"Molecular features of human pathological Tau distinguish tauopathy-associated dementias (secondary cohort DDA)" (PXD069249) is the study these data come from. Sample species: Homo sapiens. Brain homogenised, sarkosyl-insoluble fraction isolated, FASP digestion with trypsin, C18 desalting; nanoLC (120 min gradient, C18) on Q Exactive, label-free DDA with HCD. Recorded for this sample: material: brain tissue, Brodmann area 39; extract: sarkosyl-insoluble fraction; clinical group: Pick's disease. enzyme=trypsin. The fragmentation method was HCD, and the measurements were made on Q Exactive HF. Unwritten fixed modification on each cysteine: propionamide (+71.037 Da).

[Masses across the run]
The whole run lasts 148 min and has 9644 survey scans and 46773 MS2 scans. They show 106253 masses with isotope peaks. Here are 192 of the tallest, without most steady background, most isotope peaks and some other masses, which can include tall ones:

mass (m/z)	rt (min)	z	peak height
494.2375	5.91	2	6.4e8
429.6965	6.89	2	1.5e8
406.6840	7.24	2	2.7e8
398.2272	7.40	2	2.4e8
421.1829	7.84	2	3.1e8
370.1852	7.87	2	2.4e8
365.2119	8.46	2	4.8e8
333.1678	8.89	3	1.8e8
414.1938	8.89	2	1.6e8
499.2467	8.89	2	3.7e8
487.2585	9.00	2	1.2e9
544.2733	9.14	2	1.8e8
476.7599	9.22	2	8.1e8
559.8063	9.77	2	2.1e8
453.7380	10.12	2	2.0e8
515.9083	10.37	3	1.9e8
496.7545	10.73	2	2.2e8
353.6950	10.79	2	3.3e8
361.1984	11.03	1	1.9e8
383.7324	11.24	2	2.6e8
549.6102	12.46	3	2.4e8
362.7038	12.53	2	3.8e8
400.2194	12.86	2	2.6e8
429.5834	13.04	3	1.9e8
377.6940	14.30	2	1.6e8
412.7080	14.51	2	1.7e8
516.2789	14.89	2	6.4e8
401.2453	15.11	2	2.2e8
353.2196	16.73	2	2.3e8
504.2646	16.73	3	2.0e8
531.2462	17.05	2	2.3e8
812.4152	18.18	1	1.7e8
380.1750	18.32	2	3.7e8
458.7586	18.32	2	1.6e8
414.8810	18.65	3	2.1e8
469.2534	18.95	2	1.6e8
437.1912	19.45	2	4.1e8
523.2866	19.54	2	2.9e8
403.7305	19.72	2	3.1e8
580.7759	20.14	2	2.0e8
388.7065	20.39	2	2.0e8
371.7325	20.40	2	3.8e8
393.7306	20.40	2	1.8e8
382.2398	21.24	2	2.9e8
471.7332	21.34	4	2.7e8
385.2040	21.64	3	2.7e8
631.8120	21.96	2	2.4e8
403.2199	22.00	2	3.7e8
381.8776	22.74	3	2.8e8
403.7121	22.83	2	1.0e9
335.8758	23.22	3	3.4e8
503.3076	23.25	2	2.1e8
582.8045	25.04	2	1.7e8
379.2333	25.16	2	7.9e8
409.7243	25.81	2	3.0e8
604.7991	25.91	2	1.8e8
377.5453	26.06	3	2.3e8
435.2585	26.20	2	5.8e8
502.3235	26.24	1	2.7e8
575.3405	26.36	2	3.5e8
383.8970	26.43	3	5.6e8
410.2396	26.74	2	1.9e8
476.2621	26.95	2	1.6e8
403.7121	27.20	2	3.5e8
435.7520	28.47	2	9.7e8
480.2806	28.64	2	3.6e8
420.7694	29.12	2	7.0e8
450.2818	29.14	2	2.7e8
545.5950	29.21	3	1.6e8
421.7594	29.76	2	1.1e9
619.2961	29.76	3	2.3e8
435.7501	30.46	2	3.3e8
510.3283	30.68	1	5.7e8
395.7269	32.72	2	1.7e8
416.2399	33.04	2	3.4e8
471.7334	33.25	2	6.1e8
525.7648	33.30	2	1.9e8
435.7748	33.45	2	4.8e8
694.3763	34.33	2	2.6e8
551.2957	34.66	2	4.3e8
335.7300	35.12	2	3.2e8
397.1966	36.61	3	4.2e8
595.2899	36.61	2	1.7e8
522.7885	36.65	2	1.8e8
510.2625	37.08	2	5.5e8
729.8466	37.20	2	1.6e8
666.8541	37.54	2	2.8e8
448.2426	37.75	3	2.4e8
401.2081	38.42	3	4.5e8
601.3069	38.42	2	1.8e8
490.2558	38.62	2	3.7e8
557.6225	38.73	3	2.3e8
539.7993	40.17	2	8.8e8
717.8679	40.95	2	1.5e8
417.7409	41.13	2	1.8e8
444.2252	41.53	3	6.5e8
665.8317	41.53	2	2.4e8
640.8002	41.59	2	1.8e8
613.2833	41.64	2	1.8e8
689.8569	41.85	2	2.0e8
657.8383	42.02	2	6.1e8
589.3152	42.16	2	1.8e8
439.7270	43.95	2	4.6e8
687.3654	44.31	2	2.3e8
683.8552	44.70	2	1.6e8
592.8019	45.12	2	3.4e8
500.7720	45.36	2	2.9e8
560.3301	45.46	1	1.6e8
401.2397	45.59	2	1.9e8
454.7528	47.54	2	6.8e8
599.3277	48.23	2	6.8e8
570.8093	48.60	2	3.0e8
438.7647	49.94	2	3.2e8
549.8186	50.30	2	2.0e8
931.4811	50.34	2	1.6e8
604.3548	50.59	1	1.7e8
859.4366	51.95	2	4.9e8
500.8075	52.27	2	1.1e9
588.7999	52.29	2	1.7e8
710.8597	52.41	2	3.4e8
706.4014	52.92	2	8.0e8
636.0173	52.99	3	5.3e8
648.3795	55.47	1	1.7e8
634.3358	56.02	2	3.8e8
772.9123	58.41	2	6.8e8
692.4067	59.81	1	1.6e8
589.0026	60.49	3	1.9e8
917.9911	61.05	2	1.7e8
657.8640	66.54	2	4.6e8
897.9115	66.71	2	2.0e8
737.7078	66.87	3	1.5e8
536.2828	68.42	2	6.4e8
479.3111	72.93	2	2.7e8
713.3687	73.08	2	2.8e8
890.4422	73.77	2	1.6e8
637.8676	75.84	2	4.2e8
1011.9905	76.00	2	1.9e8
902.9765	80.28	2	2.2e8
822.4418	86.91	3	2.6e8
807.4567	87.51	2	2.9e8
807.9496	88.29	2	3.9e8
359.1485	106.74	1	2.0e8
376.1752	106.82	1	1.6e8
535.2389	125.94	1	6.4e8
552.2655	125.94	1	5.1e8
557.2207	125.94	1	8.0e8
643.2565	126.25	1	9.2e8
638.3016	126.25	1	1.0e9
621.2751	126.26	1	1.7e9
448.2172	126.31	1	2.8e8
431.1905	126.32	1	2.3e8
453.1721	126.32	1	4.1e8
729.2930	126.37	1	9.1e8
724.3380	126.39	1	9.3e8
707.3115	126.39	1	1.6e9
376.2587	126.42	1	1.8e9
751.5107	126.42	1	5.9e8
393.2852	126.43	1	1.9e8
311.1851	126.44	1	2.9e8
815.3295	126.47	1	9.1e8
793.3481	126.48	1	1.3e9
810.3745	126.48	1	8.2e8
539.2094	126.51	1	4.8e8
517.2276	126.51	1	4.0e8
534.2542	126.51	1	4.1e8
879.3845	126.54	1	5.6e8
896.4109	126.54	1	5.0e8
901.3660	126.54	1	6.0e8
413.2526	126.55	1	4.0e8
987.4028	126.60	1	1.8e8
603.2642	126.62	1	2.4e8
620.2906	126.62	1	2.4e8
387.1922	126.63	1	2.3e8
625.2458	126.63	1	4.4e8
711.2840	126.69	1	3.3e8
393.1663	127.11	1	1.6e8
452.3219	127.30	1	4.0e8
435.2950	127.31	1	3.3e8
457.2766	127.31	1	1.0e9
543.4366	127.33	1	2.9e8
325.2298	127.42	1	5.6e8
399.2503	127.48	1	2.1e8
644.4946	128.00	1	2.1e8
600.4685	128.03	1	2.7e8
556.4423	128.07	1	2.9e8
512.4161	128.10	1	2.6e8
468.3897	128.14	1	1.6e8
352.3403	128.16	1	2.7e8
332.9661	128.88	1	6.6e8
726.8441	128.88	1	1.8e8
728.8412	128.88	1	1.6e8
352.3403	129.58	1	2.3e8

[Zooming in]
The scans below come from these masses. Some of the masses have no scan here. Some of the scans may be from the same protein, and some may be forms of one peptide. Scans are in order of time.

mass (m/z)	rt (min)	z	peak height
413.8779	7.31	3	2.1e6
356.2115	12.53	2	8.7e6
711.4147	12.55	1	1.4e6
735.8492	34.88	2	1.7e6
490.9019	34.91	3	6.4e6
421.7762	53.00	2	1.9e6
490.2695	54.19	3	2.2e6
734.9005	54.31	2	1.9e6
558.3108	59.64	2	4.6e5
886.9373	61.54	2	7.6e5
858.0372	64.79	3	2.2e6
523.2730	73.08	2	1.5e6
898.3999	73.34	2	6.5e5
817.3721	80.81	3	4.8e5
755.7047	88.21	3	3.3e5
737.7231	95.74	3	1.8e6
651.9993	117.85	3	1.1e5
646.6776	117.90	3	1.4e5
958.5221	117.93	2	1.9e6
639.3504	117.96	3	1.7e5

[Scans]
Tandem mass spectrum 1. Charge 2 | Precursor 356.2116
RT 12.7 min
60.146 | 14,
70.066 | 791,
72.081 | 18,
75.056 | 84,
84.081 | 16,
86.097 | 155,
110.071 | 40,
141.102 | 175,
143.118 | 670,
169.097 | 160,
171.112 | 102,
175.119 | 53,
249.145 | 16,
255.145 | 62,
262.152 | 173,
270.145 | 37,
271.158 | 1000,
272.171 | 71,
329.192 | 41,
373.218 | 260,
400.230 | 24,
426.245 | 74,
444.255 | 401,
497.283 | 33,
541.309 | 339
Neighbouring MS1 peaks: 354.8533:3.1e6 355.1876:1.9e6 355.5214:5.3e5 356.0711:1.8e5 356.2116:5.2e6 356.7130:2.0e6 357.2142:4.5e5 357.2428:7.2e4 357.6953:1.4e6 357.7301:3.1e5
Suggested sequence: GIPATPR
Probability: 0.99
Lower-ranked matches: none in contention
Source protein: Glycogen debranching enzyme (AGL, P35573)
Identified fragments: 175.119 y1; 272.171 y2; 373.218 y3; 444.255 y4; 541.309 y5; 271.158 y5²⁺; 171.112 b2; 255.145 y2-NH3; 426.245 y4-H2O; 262.152 y5-H2O²⁺; 143.118 a2; 141.102 PA-CO internal; 169.097 PA internal; 270.145 PAT internal; 70.066 imm P; 86.097 imm L/I

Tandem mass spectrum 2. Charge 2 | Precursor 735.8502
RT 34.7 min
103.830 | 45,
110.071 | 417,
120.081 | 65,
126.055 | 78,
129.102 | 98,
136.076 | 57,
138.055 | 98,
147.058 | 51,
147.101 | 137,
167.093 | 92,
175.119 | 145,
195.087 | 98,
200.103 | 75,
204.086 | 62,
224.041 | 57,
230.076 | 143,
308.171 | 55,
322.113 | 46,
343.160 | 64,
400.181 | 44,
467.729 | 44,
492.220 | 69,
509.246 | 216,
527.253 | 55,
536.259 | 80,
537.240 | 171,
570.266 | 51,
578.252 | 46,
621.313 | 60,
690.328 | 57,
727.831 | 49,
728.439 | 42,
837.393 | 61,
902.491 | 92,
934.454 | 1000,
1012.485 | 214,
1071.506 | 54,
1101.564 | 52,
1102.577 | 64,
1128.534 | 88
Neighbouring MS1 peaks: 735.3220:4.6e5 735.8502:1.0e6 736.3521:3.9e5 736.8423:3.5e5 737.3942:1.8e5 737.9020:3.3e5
Suggested sequence: NDLGHPFCNNLR
Probability: 0.99
Lower-ranked matches: none in contention
Source protein: Glycogen debranching enzyme (AGL, P35573)
Identified fragments: 175.119 y1; 690.328 y5; 837.393 y6; 934.454 y7; 467.729 y7²⁺; 1071.506 y8; 536.259 y8²⁺; 1128.534 y9; 621.313 y10²⁺; 230.076 b2; 343.160 b3; 400.181 b4; 537.240 b5; 509.246 a5; 167.093 GH-CO internal; 195.087 GH internal; 308.171 LGH internal; 110.071 imm H; 120.081 imm F

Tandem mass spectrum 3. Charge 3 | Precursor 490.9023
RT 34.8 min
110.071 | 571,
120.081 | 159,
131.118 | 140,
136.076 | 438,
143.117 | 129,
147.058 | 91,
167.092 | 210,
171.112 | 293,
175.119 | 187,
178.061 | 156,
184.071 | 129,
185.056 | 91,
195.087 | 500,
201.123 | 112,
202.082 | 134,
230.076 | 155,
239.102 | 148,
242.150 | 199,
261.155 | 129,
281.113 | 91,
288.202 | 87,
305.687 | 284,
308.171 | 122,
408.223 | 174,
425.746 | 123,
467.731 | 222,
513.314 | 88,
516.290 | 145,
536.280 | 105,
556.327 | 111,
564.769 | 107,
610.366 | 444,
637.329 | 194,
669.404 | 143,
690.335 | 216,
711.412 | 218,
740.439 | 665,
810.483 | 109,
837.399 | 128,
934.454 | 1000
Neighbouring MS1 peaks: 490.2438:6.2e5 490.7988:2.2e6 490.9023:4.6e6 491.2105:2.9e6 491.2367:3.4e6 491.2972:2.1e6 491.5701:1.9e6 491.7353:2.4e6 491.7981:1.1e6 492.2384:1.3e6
Same neutral mass as scan 2, at another charge and at about the same time. Shared peaks include that scan's b2, y1, y5, y6, y7 and y7²⁺.
Suggested sequence: NDLGHPFCNNLR
Probability: 0.99
Lower-ranked matches: none in contention
Source protein: Glycogen debranching enzyme (AGL, P35573)
Identified fragments: 175.119 y1; 288.202 y2; 516.290 y4; 690.335 y5; 837.399 y6; 934.454 y7; 467.731 y7²⁺; 564.769 y9²⁺; 230.076 b2; 202.082 a2; 308.171 LGH internal; 110.071 imm H; 120.081 imm F

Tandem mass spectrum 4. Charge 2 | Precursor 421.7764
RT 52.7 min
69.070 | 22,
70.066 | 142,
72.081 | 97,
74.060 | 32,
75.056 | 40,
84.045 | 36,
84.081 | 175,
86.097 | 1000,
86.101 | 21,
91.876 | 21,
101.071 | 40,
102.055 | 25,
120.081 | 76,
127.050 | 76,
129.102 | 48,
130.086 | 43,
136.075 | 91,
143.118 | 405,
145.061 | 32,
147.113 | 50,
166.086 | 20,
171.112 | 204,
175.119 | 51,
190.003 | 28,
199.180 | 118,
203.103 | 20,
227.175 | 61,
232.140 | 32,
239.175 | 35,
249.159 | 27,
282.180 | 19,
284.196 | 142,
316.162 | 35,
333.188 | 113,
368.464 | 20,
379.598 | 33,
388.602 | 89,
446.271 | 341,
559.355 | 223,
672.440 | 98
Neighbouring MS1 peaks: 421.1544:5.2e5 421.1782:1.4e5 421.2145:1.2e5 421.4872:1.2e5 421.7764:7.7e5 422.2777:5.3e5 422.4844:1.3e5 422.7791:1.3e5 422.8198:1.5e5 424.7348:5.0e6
Suggested sequence: GILLITGR
Probability: 0.99
Lower-ranked matches: none in contention
Source protein: Glycogen debranching enzyme (AGL, P35573)
Identified fragments: 175.119 y1; 232.140 y2; 333.188 y3; 446.271 y4; 559.355 y5; 672.440 y6; 171.112 b2; 284.196 b3; 316.162 y3-NH3; 143.118 a2; 199.180 IL-CO internal; 227.175 IL internal; 74.060 imm T; 86.097 imm L/I

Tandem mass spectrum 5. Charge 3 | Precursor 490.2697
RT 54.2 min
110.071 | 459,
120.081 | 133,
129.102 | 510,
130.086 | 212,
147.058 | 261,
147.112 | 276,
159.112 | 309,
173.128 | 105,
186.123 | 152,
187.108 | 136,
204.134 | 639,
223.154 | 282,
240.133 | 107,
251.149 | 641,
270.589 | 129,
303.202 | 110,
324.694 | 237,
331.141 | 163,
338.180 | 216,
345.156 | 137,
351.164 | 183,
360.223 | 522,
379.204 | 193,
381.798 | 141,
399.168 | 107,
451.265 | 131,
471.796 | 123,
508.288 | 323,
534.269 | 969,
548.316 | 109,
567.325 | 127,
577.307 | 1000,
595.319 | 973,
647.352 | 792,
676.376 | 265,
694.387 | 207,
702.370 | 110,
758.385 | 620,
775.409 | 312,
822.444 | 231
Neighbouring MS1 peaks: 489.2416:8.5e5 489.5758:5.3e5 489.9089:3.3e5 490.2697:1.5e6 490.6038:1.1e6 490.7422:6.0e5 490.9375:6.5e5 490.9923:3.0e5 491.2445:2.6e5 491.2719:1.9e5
Suggested sequence: HLSLGSVQLCGVGK
Probability: 0.99
Lower-ranked matches: none in contention
Source protein: Glycogen debranching enzyme (AGL, P35573)
Identified fragments: 147.112 y1; 204.134 y2; 303.202 y3; 360.223 y4; 534.269 y5; 647.352 y6; 775.409 y7; 251.149 b2; 338.180 b3; 451.265 b4; 508.288 b5; 595.319 b6; 694.387 b7; 822.444 b8; 129.102 y1-H2O; 130.086 y1-NH3; 186.123 y2-H2O; 187.108 y2-NH3; 758.385 y7-NH3; 577.307 b6-H2O; 676.376 b7-H2O; 223.154 a2; 567.325 a6; 331.141 CGV internal; 345.156 LCG internal; 110.071 imm H

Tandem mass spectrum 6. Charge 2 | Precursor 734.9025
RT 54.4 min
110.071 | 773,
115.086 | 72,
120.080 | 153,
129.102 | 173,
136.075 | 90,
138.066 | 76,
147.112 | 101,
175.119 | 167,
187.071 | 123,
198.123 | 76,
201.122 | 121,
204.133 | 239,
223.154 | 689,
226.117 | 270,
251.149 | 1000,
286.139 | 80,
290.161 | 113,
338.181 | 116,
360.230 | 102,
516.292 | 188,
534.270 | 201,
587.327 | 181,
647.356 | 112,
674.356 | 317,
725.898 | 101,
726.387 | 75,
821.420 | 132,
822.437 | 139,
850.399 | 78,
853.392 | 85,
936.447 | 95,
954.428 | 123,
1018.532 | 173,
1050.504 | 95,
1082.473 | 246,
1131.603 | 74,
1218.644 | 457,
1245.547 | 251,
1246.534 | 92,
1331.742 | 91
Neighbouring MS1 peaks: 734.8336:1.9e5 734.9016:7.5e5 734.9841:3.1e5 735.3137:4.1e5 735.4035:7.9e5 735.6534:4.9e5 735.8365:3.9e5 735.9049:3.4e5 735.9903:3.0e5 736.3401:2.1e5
Same neutral mass as scan 5, in a different charge state and at about the same time. Recurring here: scan 5's b2, b3, b8, y1, y2, y5 and y6.
Suggested sequence: HLSLGSVQLCGVGK
Probability: 0.99
Lower-ranked matches: none in contention
Source protein: Glycogen debranching enzyme (AGL, P35573)
Identified fragments: 147.112 y1; 204.133 y2; 534.270 y5; 647.356 y6; 1018.532 y10; 1131.603 y11; 1218.644 y12; 1331.742 y13; 251.149 b2; 338.181 b3; 822.437 b8; 129.102 y1-H2O; 223.154 a2; 725.898 precursor-H2O²⁺; 726.387 precursor-NH3²⁺; 201.122 LS internal; 110.071 imm H

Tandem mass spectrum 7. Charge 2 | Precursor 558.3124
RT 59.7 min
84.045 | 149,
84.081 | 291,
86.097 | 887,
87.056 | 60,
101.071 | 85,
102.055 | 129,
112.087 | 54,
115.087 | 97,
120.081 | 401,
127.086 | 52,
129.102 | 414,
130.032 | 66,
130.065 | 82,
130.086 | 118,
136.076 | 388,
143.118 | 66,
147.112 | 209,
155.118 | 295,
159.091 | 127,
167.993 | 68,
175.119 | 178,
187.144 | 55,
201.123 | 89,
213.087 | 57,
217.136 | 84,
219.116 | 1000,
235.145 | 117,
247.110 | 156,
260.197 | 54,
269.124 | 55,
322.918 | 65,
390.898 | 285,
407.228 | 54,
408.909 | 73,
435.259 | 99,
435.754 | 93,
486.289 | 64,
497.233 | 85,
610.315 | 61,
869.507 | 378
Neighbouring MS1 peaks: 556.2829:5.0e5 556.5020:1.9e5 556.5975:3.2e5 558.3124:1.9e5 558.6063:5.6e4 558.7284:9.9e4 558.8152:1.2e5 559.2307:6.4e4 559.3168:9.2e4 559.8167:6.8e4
Suggested sequence: M(ox)VPNGLDILK
Probability: 0.90
Lower-ranked matches: none in contention
Source protein: Glycogen debranching enzyme (AGL, P35573)
Identified fragments: 147.112 y1; 260.197 y2; 869.507 y8; 435.259 y8²⁺; 247.110 b2; 129.102 y1-H2O; 130.086 y1-NH3; 219.116 a2; 269.124 PNG internal; 497.233 PNGLD internal; 610.315 PNGLDI internal; 84.081 imm K-NH3; 86.097 imm L/I; 87.056 imm N

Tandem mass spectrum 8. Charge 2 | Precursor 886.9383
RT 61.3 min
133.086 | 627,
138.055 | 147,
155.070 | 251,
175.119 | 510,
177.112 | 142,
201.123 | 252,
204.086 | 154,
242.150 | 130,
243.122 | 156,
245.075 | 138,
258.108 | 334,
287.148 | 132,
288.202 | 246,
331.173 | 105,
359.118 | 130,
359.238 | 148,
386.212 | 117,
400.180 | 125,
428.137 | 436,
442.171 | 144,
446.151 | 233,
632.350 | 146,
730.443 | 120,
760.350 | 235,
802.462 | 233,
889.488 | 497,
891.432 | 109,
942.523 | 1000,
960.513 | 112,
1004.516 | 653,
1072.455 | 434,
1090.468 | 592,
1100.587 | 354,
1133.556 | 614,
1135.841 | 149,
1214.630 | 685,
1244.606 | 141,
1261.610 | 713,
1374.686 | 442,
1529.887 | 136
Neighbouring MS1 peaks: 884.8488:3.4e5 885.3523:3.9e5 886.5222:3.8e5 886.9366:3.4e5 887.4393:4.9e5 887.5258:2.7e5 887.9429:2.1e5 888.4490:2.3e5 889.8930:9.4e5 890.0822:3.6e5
Suggested sequence: DENSINGTPDITVEIR
Probability: 0.99
Lower-ranked matches: none in contention
Source protein: Glycogen debranching enzyme (AGL, P35573)
Identified fragments: 175.119 y1; 288.202 y2; 730.443 y6; 942.523 y8; 1100.587 y10; 1214.630 y11; 245.075 b2; 359.118 b3; 446.151 b4; 428.137 b4-H2O

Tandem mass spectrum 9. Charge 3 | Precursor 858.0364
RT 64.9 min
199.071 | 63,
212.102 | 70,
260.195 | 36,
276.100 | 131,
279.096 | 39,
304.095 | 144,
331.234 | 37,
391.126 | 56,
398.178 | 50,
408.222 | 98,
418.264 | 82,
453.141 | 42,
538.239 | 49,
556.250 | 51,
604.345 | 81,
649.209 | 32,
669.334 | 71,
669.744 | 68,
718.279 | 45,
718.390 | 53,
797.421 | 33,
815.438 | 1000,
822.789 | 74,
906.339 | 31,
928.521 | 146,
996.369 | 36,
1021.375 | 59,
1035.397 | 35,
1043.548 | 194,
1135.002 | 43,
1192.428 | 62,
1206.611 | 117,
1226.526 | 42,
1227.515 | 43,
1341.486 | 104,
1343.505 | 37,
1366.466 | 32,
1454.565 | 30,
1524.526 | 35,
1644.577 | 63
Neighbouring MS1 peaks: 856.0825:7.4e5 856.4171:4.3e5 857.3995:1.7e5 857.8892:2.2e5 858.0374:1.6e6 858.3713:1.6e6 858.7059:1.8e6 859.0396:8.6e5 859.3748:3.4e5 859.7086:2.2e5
Suggested sequence: CESEEKEDGGGCYDIPNWSALK
Probability: 0.99
Lower-ranked matches: none in contention
Source protein: Glycogen debranching enzyme (AGL, P35573)
Identified fragments: 260.195 y2; 331.234 y3; 418.264 y4; 604.345 y5; 718.390 y6; 815.438 y7; 408.222 y7²⁺; 928.521 y8; 1043.548 y9; 1206.611 y10; 1135.002 y20²⁺; 304.095 b2; 391.126 b3; 649.209 b5; 906.339 b7; 1021.375 b8; 1192.428 b11; 1644.577 b14; 822.789 b14²⁺; 797.421 y7-H2O; 276.100 a2; 212.102 PN internal; 279.096 YD internal; 398.178 PNW internal; 453.141 CYD internal; 556.250 PNWSA internal; 669.334 PNWSAL internal

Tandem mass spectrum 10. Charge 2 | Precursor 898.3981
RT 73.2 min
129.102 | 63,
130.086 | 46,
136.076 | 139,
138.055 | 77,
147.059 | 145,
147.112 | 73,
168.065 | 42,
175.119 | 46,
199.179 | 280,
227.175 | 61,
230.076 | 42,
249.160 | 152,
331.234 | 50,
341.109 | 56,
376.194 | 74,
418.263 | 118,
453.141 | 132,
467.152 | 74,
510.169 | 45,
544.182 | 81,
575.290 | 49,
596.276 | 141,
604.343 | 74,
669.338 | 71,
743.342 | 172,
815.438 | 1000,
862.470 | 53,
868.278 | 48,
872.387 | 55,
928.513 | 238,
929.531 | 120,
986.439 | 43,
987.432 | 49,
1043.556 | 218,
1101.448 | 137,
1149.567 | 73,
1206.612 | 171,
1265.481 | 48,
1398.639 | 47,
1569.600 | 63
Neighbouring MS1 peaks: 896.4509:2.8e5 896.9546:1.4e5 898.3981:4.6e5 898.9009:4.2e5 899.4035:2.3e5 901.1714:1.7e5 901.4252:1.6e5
Compared with scan 9, this peptide measures about 776.31 Da lighter. The peaks in common include that scan's y3, y4, y5, y7, y8, y9 and y10. Shifted by that mass: that scan's b14 to 868.278 (b8 here).
Suggested sequence: EDGGGCYDIPNWSALK
Probability: 0.99
Lower-ranked matches: none in contention
Source protein: Glycogen debranching enzyme (AGL, P35573)
Identified fragments: 147.112 y1; 331.234 y3; 418.263 y4; 604.343 y5; 815.438 y7; 928.513 y8; 1043.556 y9; 1206.612 y10; 868.278 b8; 129.102 y1-H2O; 130.086 y1-NH3; 341.109 b4-H2O; 230.076 DGG internal; 453.141 CYD internal; 669.338 PNWSAL internal; 136.076 imm Y

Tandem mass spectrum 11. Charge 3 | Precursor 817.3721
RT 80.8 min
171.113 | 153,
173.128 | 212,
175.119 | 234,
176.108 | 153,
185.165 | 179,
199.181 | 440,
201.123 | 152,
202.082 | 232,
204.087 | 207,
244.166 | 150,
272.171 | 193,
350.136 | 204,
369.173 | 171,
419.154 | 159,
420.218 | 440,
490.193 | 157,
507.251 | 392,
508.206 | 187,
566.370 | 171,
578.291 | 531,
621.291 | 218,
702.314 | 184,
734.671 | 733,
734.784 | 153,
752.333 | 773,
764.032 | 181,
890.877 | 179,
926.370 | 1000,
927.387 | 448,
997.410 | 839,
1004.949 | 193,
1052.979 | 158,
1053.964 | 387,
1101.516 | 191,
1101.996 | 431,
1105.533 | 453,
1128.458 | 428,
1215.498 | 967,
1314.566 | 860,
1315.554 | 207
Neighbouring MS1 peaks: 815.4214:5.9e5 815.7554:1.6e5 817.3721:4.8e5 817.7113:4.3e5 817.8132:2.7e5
Suggested sequence: SAYDALP(ox)STTIVSMACCASGSTR
Probability: 0.90
Lower-ranked matches: SAYDALPSTTIVSM(ox)ACCASGSTR (confidence 0.05)
Source protein: Glycogen debranching enzyme (AGL, P35573)
Identified fragments for the leading candidate: 175.119 y1; 420.218 y4; 507.251 y5; 578.291 y6; 752.333 y7; 926.370 y8; 997.410 y9; 1128.458 y10; 1215.498 y11; 1314.566 y12; 508.206 b5; 621.291 b6; 419.154 b4-H2O; 490.193 b5-H2O; 350.136 AYD internal

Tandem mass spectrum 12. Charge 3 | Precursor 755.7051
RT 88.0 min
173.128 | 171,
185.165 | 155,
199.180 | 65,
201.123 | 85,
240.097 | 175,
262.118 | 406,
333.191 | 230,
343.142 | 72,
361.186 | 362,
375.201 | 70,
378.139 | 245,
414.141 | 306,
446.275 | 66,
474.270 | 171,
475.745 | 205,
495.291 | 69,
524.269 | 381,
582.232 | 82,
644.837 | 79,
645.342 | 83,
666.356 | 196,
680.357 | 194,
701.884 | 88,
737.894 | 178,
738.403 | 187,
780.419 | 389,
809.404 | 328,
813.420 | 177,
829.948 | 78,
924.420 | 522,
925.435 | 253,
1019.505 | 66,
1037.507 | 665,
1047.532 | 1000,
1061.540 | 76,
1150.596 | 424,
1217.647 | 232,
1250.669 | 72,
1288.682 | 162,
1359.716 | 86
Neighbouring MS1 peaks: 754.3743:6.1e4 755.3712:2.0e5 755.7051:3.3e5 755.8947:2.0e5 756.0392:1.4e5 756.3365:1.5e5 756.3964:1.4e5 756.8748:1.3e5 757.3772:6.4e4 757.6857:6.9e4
Suggested sequence: EQCCVSLAAGLPHFSSGIFR isolated at M+1
Probability: 0.90
Lower-ranked matches: none in contention
Source protein: Glycogen debranching enzyme (AGL, P35573)
Identified fragments: 666.356 y6; 813.420 y7; 475.745 y8²⁺; 1047.532 y9; 524.269 y9²⁺; 1217.647 y11; 1288.682 y12; 644.837 y12²⁺; 1359.716 y13; 680.357 y13²⁺; 780.419 y15²⁺; 829.948 y16²⁺; 240.097 b2-H2O; 414.141 b3-H2O; 173.128 SL-CO internal; 201.123 SL internal; 645.342 y12²⁺ M+1

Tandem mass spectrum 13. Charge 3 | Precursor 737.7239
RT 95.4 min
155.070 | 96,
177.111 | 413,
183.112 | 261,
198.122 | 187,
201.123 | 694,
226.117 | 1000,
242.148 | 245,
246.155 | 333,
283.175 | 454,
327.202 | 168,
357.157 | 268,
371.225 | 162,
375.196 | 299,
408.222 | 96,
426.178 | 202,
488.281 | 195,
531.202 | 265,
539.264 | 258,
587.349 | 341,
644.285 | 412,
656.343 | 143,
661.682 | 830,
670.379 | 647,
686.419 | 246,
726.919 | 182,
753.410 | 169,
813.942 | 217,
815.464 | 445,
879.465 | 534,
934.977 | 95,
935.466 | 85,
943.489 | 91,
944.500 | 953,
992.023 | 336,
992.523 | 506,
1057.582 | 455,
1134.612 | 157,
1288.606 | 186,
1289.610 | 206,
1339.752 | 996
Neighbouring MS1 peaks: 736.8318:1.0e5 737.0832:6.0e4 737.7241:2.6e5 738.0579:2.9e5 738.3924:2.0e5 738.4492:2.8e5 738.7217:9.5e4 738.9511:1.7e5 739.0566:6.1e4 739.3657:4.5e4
Suggested sequence: EVPQMCIPGKIEEVVLEAR
Probability: 0.99
Lower-ranked matches: none in contention
Source protein: Glycogen debranching enzyme (AGL, P35573)
Identified fragments: 246.155 y2; 375.196 y3; 488.281 y4; 587.349 y5; 686.419 y6; 815.464 y7; 944.500 y8; 1057.582 y9; 1339.752 y12; 670.379 y12²⁺; 726.919 y13²⁺; 813.942 y14²⁺; 879.465 y15²⁺; 943.489 y16²⁺; 992.023 y17²⁺; 661.682 y17³⁺; 934.977 y16-NH3²⁺; 201.123 a2; 198.122 PQ-CO internal; 226.117 PQ internal; 283.175 PGK internal; 357.157 PQM internal; 371.225 KIE internal; 531.202 PQMC internal; 644.285 PQMCI internal; 992.523 y17²⁺ M+1

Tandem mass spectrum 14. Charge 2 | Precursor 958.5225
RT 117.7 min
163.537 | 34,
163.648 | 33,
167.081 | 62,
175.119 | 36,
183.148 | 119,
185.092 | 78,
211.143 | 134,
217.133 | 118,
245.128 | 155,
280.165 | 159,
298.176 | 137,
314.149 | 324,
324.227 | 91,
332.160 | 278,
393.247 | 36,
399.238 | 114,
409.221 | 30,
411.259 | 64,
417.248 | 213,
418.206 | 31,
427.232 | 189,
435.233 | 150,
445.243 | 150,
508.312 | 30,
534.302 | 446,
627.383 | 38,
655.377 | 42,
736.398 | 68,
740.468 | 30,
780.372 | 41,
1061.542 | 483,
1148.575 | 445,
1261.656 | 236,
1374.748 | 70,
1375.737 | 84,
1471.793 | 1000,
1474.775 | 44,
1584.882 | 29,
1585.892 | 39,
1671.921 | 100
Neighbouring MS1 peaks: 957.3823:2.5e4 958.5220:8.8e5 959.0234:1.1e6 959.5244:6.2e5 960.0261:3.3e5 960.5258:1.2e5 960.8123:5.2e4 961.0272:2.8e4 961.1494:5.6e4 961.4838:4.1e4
Suggested sequence: FPSLPILSPALMDVPYR
Probability: 0.99
Lower-ranked matches: none in contention
Source protein: Glycogen debranching enzyme (AGL, P35573)
Identified fragments: 175.119 y1; 435.233 y3; 534.302 y4; 780.372 y6; 1061.542 y9; 1148.575 y10; 1261.656 y11; 1374.748 y12; 1471.793 y13; 736.398 y13²⁺; 1584.882 y14; 1671.921 y15; 245.128 b2; 332.160 b3; 445.243 b4; 655.377 b6; 418.206 y3-NH3; 314.149 b3-H2O; 427.232 b4-H2O; 217.133 a2; 417.248 a4; 627.383 a6; 167.081 PS-H2O internal; 183.148 LP-CO internal; 185.092 PS internal; 211.143 LP internal; 280.165 PSL-H2O internal; 298.176 PSL internal; 324.227 LPI internal; 411.259 SLPI internal; 508.312 PSLPI internal; 1585.892 y14 M+1

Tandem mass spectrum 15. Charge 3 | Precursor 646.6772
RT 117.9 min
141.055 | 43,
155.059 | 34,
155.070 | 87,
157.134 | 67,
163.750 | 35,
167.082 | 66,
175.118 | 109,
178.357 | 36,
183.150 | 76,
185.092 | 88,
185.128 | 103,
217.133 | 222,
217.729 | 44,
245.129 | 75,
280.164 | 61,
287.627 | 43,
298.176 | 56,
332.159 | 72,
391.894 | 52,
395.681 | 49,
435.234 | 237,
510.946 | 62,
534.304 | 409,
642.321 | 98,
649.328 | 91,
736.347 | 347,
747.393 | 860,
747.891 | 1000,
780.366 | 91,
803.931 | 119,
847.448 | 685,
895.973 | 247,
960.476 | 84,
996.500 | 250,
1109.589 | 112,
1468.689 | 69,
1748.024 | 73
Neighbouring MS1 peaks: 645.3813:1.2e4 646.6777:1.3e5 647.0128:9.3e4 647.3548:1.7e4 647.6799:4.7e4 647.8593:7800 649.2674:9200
Suggested sequence: no peptide assigned

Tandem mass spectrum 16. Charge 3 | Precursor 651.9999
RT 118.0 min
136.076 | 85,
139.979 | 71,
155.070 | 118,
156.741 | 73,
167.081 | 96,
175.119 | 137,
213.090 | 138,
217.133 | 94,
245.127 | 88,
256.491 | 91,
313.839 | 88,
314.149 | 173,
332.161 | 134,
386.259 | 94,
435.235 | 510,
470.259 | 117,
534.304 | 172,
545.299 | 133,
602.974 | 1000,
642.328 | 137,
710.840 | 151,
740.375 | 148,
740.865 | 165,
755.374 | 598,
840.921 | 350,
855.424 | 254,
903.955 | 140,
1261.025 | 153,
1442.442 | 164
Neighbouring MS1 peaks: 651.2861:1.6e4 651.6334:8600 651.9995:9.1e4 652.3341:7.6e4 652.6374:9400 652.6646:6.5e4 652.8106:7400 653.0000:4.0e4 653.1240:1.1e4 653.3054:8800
Suggested sequence: FPSLPILSPALMDVPYR and a calcium ion in place of two protons (+37.947 Da), position not fixed by the fragments
Probability: 0.40
Lower-ranked matches: none in contention
Source protein: Glycogen debranching enzyme (AGL, P35573), if the peptide is right
Identified fragments: 175.119 y1; 435.235 y3; 534.304 y4; 755.374 y13²⁺; 855.424 y15²⁺; 903.955 y16²⁺; 602.974 y16³⁺; 245.127 b2; 332.161 b3; 314.149 b3-H2O; 217.133 a2; 136.076 imm Y

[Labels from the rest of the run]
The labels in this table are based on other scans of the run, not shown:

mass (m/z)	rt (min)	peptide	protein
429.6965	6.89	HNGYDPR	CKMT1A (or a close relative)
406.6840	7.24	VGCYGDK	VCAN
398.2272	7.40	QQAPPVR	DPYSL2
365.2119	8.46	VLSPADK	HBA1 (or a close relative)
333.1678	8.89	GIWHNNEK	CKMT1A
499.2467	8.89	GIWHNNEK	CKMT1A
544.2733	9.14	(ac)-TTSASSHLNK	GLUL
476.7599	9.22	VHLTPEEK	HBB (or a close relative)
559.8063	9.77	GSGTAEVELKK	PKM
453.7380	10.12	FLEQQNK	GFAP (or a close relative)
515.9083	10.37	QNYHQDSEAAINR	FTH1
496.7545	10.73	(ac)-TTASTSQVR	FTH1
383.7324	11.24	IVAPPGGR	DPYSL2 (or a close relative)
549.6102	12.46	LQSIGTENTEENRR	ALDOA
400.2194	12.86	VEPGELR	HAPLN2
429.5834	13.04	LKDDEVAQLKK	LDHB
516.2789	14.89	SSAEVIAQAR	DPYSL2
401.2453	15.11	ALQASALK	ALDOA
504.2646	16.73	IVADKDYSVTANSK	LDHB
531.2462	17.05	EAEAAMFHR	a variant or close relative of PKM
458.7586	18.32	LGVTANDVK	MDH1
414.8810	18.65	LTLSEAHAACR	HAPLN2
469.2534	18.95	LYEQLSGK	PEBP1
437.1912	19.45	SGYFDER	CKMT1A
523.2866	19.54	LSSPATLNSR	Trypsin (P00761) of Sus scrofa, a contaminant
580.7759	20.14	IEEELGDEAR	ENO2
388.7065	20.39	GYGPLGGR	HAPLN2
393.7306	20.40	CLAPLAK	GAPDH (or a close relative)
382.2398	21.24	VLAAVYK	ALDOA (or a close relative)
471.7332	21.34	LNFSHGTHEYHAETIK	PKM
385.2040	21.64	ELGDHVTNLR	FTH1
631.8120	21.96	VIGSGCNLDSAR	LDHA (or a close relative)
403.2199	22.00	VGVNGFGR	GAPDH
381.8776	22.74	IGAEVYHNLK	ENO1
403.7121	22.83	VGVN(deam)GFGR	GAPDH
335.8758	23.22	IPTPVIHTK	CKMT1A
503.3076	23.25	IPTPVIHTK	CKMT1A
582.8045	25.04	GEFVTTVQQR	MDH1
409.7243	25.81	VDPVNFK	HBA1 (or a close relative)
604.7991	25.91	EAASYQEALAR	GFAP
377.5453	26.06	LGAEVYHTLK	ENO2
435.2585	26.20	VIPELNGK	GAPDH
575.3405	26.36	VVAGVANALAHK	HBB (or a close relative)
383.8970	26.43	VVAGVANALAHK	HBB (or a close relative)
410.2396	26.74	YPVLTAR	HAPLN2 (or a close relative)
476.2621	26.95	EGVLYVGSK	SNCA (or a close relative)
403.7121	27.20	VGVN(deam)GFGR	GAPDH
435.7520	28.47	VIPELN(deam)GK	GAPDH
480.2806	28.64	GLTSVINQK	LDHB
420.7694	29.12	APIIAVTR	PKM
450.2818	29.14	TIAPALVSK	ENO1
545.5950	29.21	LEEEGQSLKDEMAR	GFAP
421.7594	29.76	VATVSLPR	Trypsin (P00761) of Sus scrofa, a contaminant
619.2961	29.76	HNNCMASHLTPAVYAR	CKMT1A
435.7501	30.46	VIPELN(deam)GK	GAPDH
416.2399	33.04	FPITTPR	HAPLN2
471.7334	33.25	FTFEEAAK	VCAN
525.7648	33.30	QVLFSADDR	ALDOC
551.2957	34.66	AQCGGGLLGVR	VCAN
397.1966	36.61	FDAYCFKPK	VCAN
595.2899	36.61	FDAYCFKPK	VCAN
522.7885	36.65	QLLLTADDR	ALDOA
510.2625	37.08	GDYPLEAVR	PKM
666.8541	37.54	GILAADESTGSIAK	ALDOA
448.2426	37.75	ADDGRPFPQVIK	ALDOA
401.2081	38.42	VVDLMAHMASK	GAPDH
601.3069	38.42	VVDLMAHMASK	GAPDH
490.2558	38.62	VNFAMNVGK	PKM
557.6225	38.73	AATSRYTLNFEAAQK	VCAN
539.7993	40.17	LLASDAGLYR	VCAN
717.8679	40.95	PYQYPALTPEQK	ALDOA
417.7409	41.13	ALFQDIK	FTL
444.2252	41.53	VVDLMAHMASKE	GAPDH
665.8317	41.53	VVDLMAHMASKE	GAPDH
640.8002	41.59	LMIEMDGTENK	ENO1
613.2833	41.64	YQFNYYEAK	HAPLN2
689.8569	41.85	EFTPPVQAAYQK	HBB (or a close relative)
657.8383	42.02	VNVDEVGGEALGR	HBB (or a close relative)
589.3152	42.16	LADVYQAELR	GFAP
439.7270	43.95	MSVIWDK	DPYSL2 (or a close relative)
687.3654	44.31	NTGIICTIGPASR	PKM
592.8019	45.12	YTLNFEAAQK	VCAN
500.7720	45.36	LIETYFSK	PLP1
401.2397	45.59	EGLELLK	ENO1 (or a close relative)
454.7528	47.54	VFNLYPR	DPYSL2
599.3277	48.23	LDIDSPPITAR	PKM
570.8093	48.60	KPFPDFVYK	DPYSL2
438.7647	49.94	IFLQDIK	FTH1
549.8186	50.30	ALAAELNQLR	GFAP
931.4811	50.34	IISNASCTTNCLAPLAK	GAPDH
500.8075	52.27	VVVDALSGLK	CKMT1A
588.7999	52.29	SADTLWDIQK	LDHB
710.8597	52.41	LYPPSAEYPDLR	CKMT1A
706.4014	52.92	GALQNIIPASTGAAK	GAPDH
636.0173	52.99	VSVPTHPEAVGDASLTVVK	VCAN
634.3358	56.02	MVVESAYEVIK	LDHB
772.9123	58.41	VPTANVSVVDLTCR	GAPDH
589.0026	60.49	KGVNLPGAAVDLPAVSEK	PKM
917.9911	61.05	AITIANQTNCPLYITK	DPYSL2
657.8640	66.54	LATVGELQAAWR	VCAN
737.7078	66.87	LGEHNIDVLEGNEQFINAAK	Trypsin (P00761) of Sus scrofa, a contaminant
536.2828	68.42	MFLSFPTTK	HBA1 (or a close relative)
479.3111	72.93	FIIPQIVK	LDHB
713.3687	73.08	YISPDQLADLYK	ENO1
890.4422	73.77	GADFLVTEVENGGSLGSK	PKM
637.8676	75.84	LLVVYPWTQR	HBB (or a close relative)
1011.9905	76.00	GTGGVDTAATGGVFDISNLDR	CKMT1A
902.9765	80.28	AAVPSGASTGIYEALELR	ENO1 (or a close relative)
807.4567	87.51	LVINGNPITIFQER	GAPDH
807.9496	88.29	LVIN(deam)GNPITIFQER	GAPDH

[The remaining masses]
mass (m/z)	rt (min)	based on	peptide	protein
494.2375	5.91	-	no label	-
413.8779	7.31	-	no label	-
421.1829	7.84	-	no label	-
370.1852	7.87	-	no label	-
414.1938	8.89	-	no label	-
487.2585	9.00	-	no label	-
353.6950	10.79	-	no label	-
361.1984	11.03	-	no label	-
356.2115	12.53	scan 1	GIPATPR	AGL
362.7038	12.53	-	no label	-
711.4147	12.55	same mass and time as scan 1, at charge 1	GIPATPR	AGL
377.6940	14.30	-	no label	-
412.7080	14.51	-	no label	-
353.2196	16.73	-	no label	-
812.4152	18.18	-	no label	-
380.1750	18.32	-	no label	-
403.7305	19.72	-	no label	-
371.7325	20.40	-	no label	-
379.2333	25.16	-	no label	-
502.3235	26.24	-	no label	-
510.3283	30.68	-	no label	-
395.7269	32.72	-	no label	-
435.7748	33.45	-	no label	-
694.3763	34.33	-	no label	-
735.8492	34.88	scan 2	NDLGHPFCNNLR	AGL
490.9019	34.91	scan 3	NDLGHPFCNNLR	AGL
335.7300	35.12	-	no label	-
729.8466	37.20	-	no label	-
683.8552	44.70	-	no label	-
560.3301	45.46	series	probably an ethoxylated polymer, one of a series 44.026 Da apart in neutral mass	-
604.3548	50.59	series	probably an ethoxylated polymer, one of a series 44.026 Da apart in neutral mass	-
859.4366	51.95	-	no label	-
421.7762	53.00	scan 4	GILLITGR	AGL
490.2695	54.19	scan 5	HLSLGSVQLCGVGK	AGL
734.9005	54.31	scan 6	HLSLGSVQLCGVGK	AGL
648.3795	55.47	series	probably an ethoxylated polymer, one of a series 44.026 Da apart in neutral mass	-
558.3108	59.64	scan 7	M(ox)VPNGLDILK	AGL
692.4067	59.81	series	probably an ethoxylated polymer, one of a series 44.026 Da apart in neutral mass	-
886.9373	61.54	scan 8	DENSINGTPDITVEIR	AGL
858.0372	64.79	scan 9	CESEEKEDGGGCYDIPNWSALK	AGL
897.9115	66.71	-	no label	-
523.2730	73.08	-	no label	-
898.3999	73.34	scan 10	EDGGGCYDIPNWSALK	AGL
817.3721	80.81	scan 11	SAYDALP(ox)STTIVSMACCASGSTR (site uncertain)	AGL
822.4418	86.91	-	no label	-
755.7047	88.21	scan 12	EQCCVSLAAGLPHFSSGIFR isolated at M+1	AGL
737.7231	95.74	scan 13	EVPQMCIPGKIEEVVLEAR	AGL
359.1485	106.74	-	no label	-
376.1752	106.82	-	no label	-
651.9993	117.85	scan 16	FPSLPILSPALMDVPYR with a calcium ion in place of two protons (+37.947 Da); the site is not settled (only a guess)	AGL, if the peptide is right
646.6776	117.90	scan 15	no label	-
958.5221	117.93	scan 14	FPSLPILSPALMDVPYR	AGL
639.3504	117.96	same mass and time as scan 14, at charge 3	FPSLPILSPALMDVPYR	AGL
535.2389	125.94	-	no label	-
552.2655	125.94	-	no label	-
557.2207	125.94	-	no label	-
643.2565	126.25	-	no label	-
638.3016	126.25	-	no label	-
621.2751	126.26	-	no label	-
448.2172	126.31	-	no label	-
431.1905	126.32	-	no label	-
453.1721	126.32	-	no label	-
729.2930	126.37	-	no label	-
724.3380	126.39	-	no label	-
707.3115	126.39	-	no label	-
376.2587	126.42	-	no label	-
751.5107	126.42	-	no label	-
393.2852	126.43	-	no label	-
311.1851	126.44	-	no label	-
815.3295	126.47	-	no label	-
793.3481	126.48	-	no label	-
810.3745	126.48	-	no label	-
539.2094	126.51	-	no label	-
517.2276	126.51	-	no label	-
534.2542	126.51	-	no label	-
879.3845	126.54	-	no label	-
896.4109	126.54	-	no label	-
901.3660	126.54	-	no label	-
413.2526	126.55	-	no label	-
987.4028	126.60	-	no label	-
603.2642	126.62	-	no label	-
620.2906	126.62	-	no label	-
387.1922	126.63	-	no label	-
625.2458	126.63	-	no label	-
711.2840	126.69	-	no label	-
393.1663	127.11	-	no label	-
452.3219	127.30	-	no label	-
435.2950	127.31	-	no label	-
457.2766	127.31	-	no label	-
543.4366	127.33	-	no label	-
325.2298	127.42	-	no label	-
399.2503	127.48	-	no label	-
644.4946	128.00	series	probably an ethoxylated polymer, one of a series 44.026 Da apart in neutral mass	-
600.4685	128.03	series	probably an ethoxylated polymer, one of a series 44.026 Da apart in neutral mass	-
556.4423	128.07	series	probably an ethoxylated polymer, one of a series 44.026 Da apart in neutral mass	-
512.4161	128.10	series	probably an ethoxylated polymer, one of a series 44.026 Da apart in neutral mass	-
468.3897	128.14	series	probably an ethoxylated polymer, one of a series 44.026 Da apart in neutral mass	-
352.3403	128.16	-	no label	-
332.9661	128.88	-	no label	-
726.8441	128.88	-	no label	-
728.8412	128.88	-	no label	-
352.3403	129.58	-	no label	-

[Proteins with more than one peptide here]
- Scans 1, 2, 3, 4, 5, 6, 7, 8, 9, 10, 11, 12, 13 and 14: 12 peptides of Glycogen debranching enzyme (AGL, P35573). These scans cover residues 636-658, 762-780, 792-807, 911-932, 950-961, 1039-1069, 1078-1097, 1109-1116, 1167-1176 and 1273-1279 of its 1532 residues. Scan 16 may belong here too.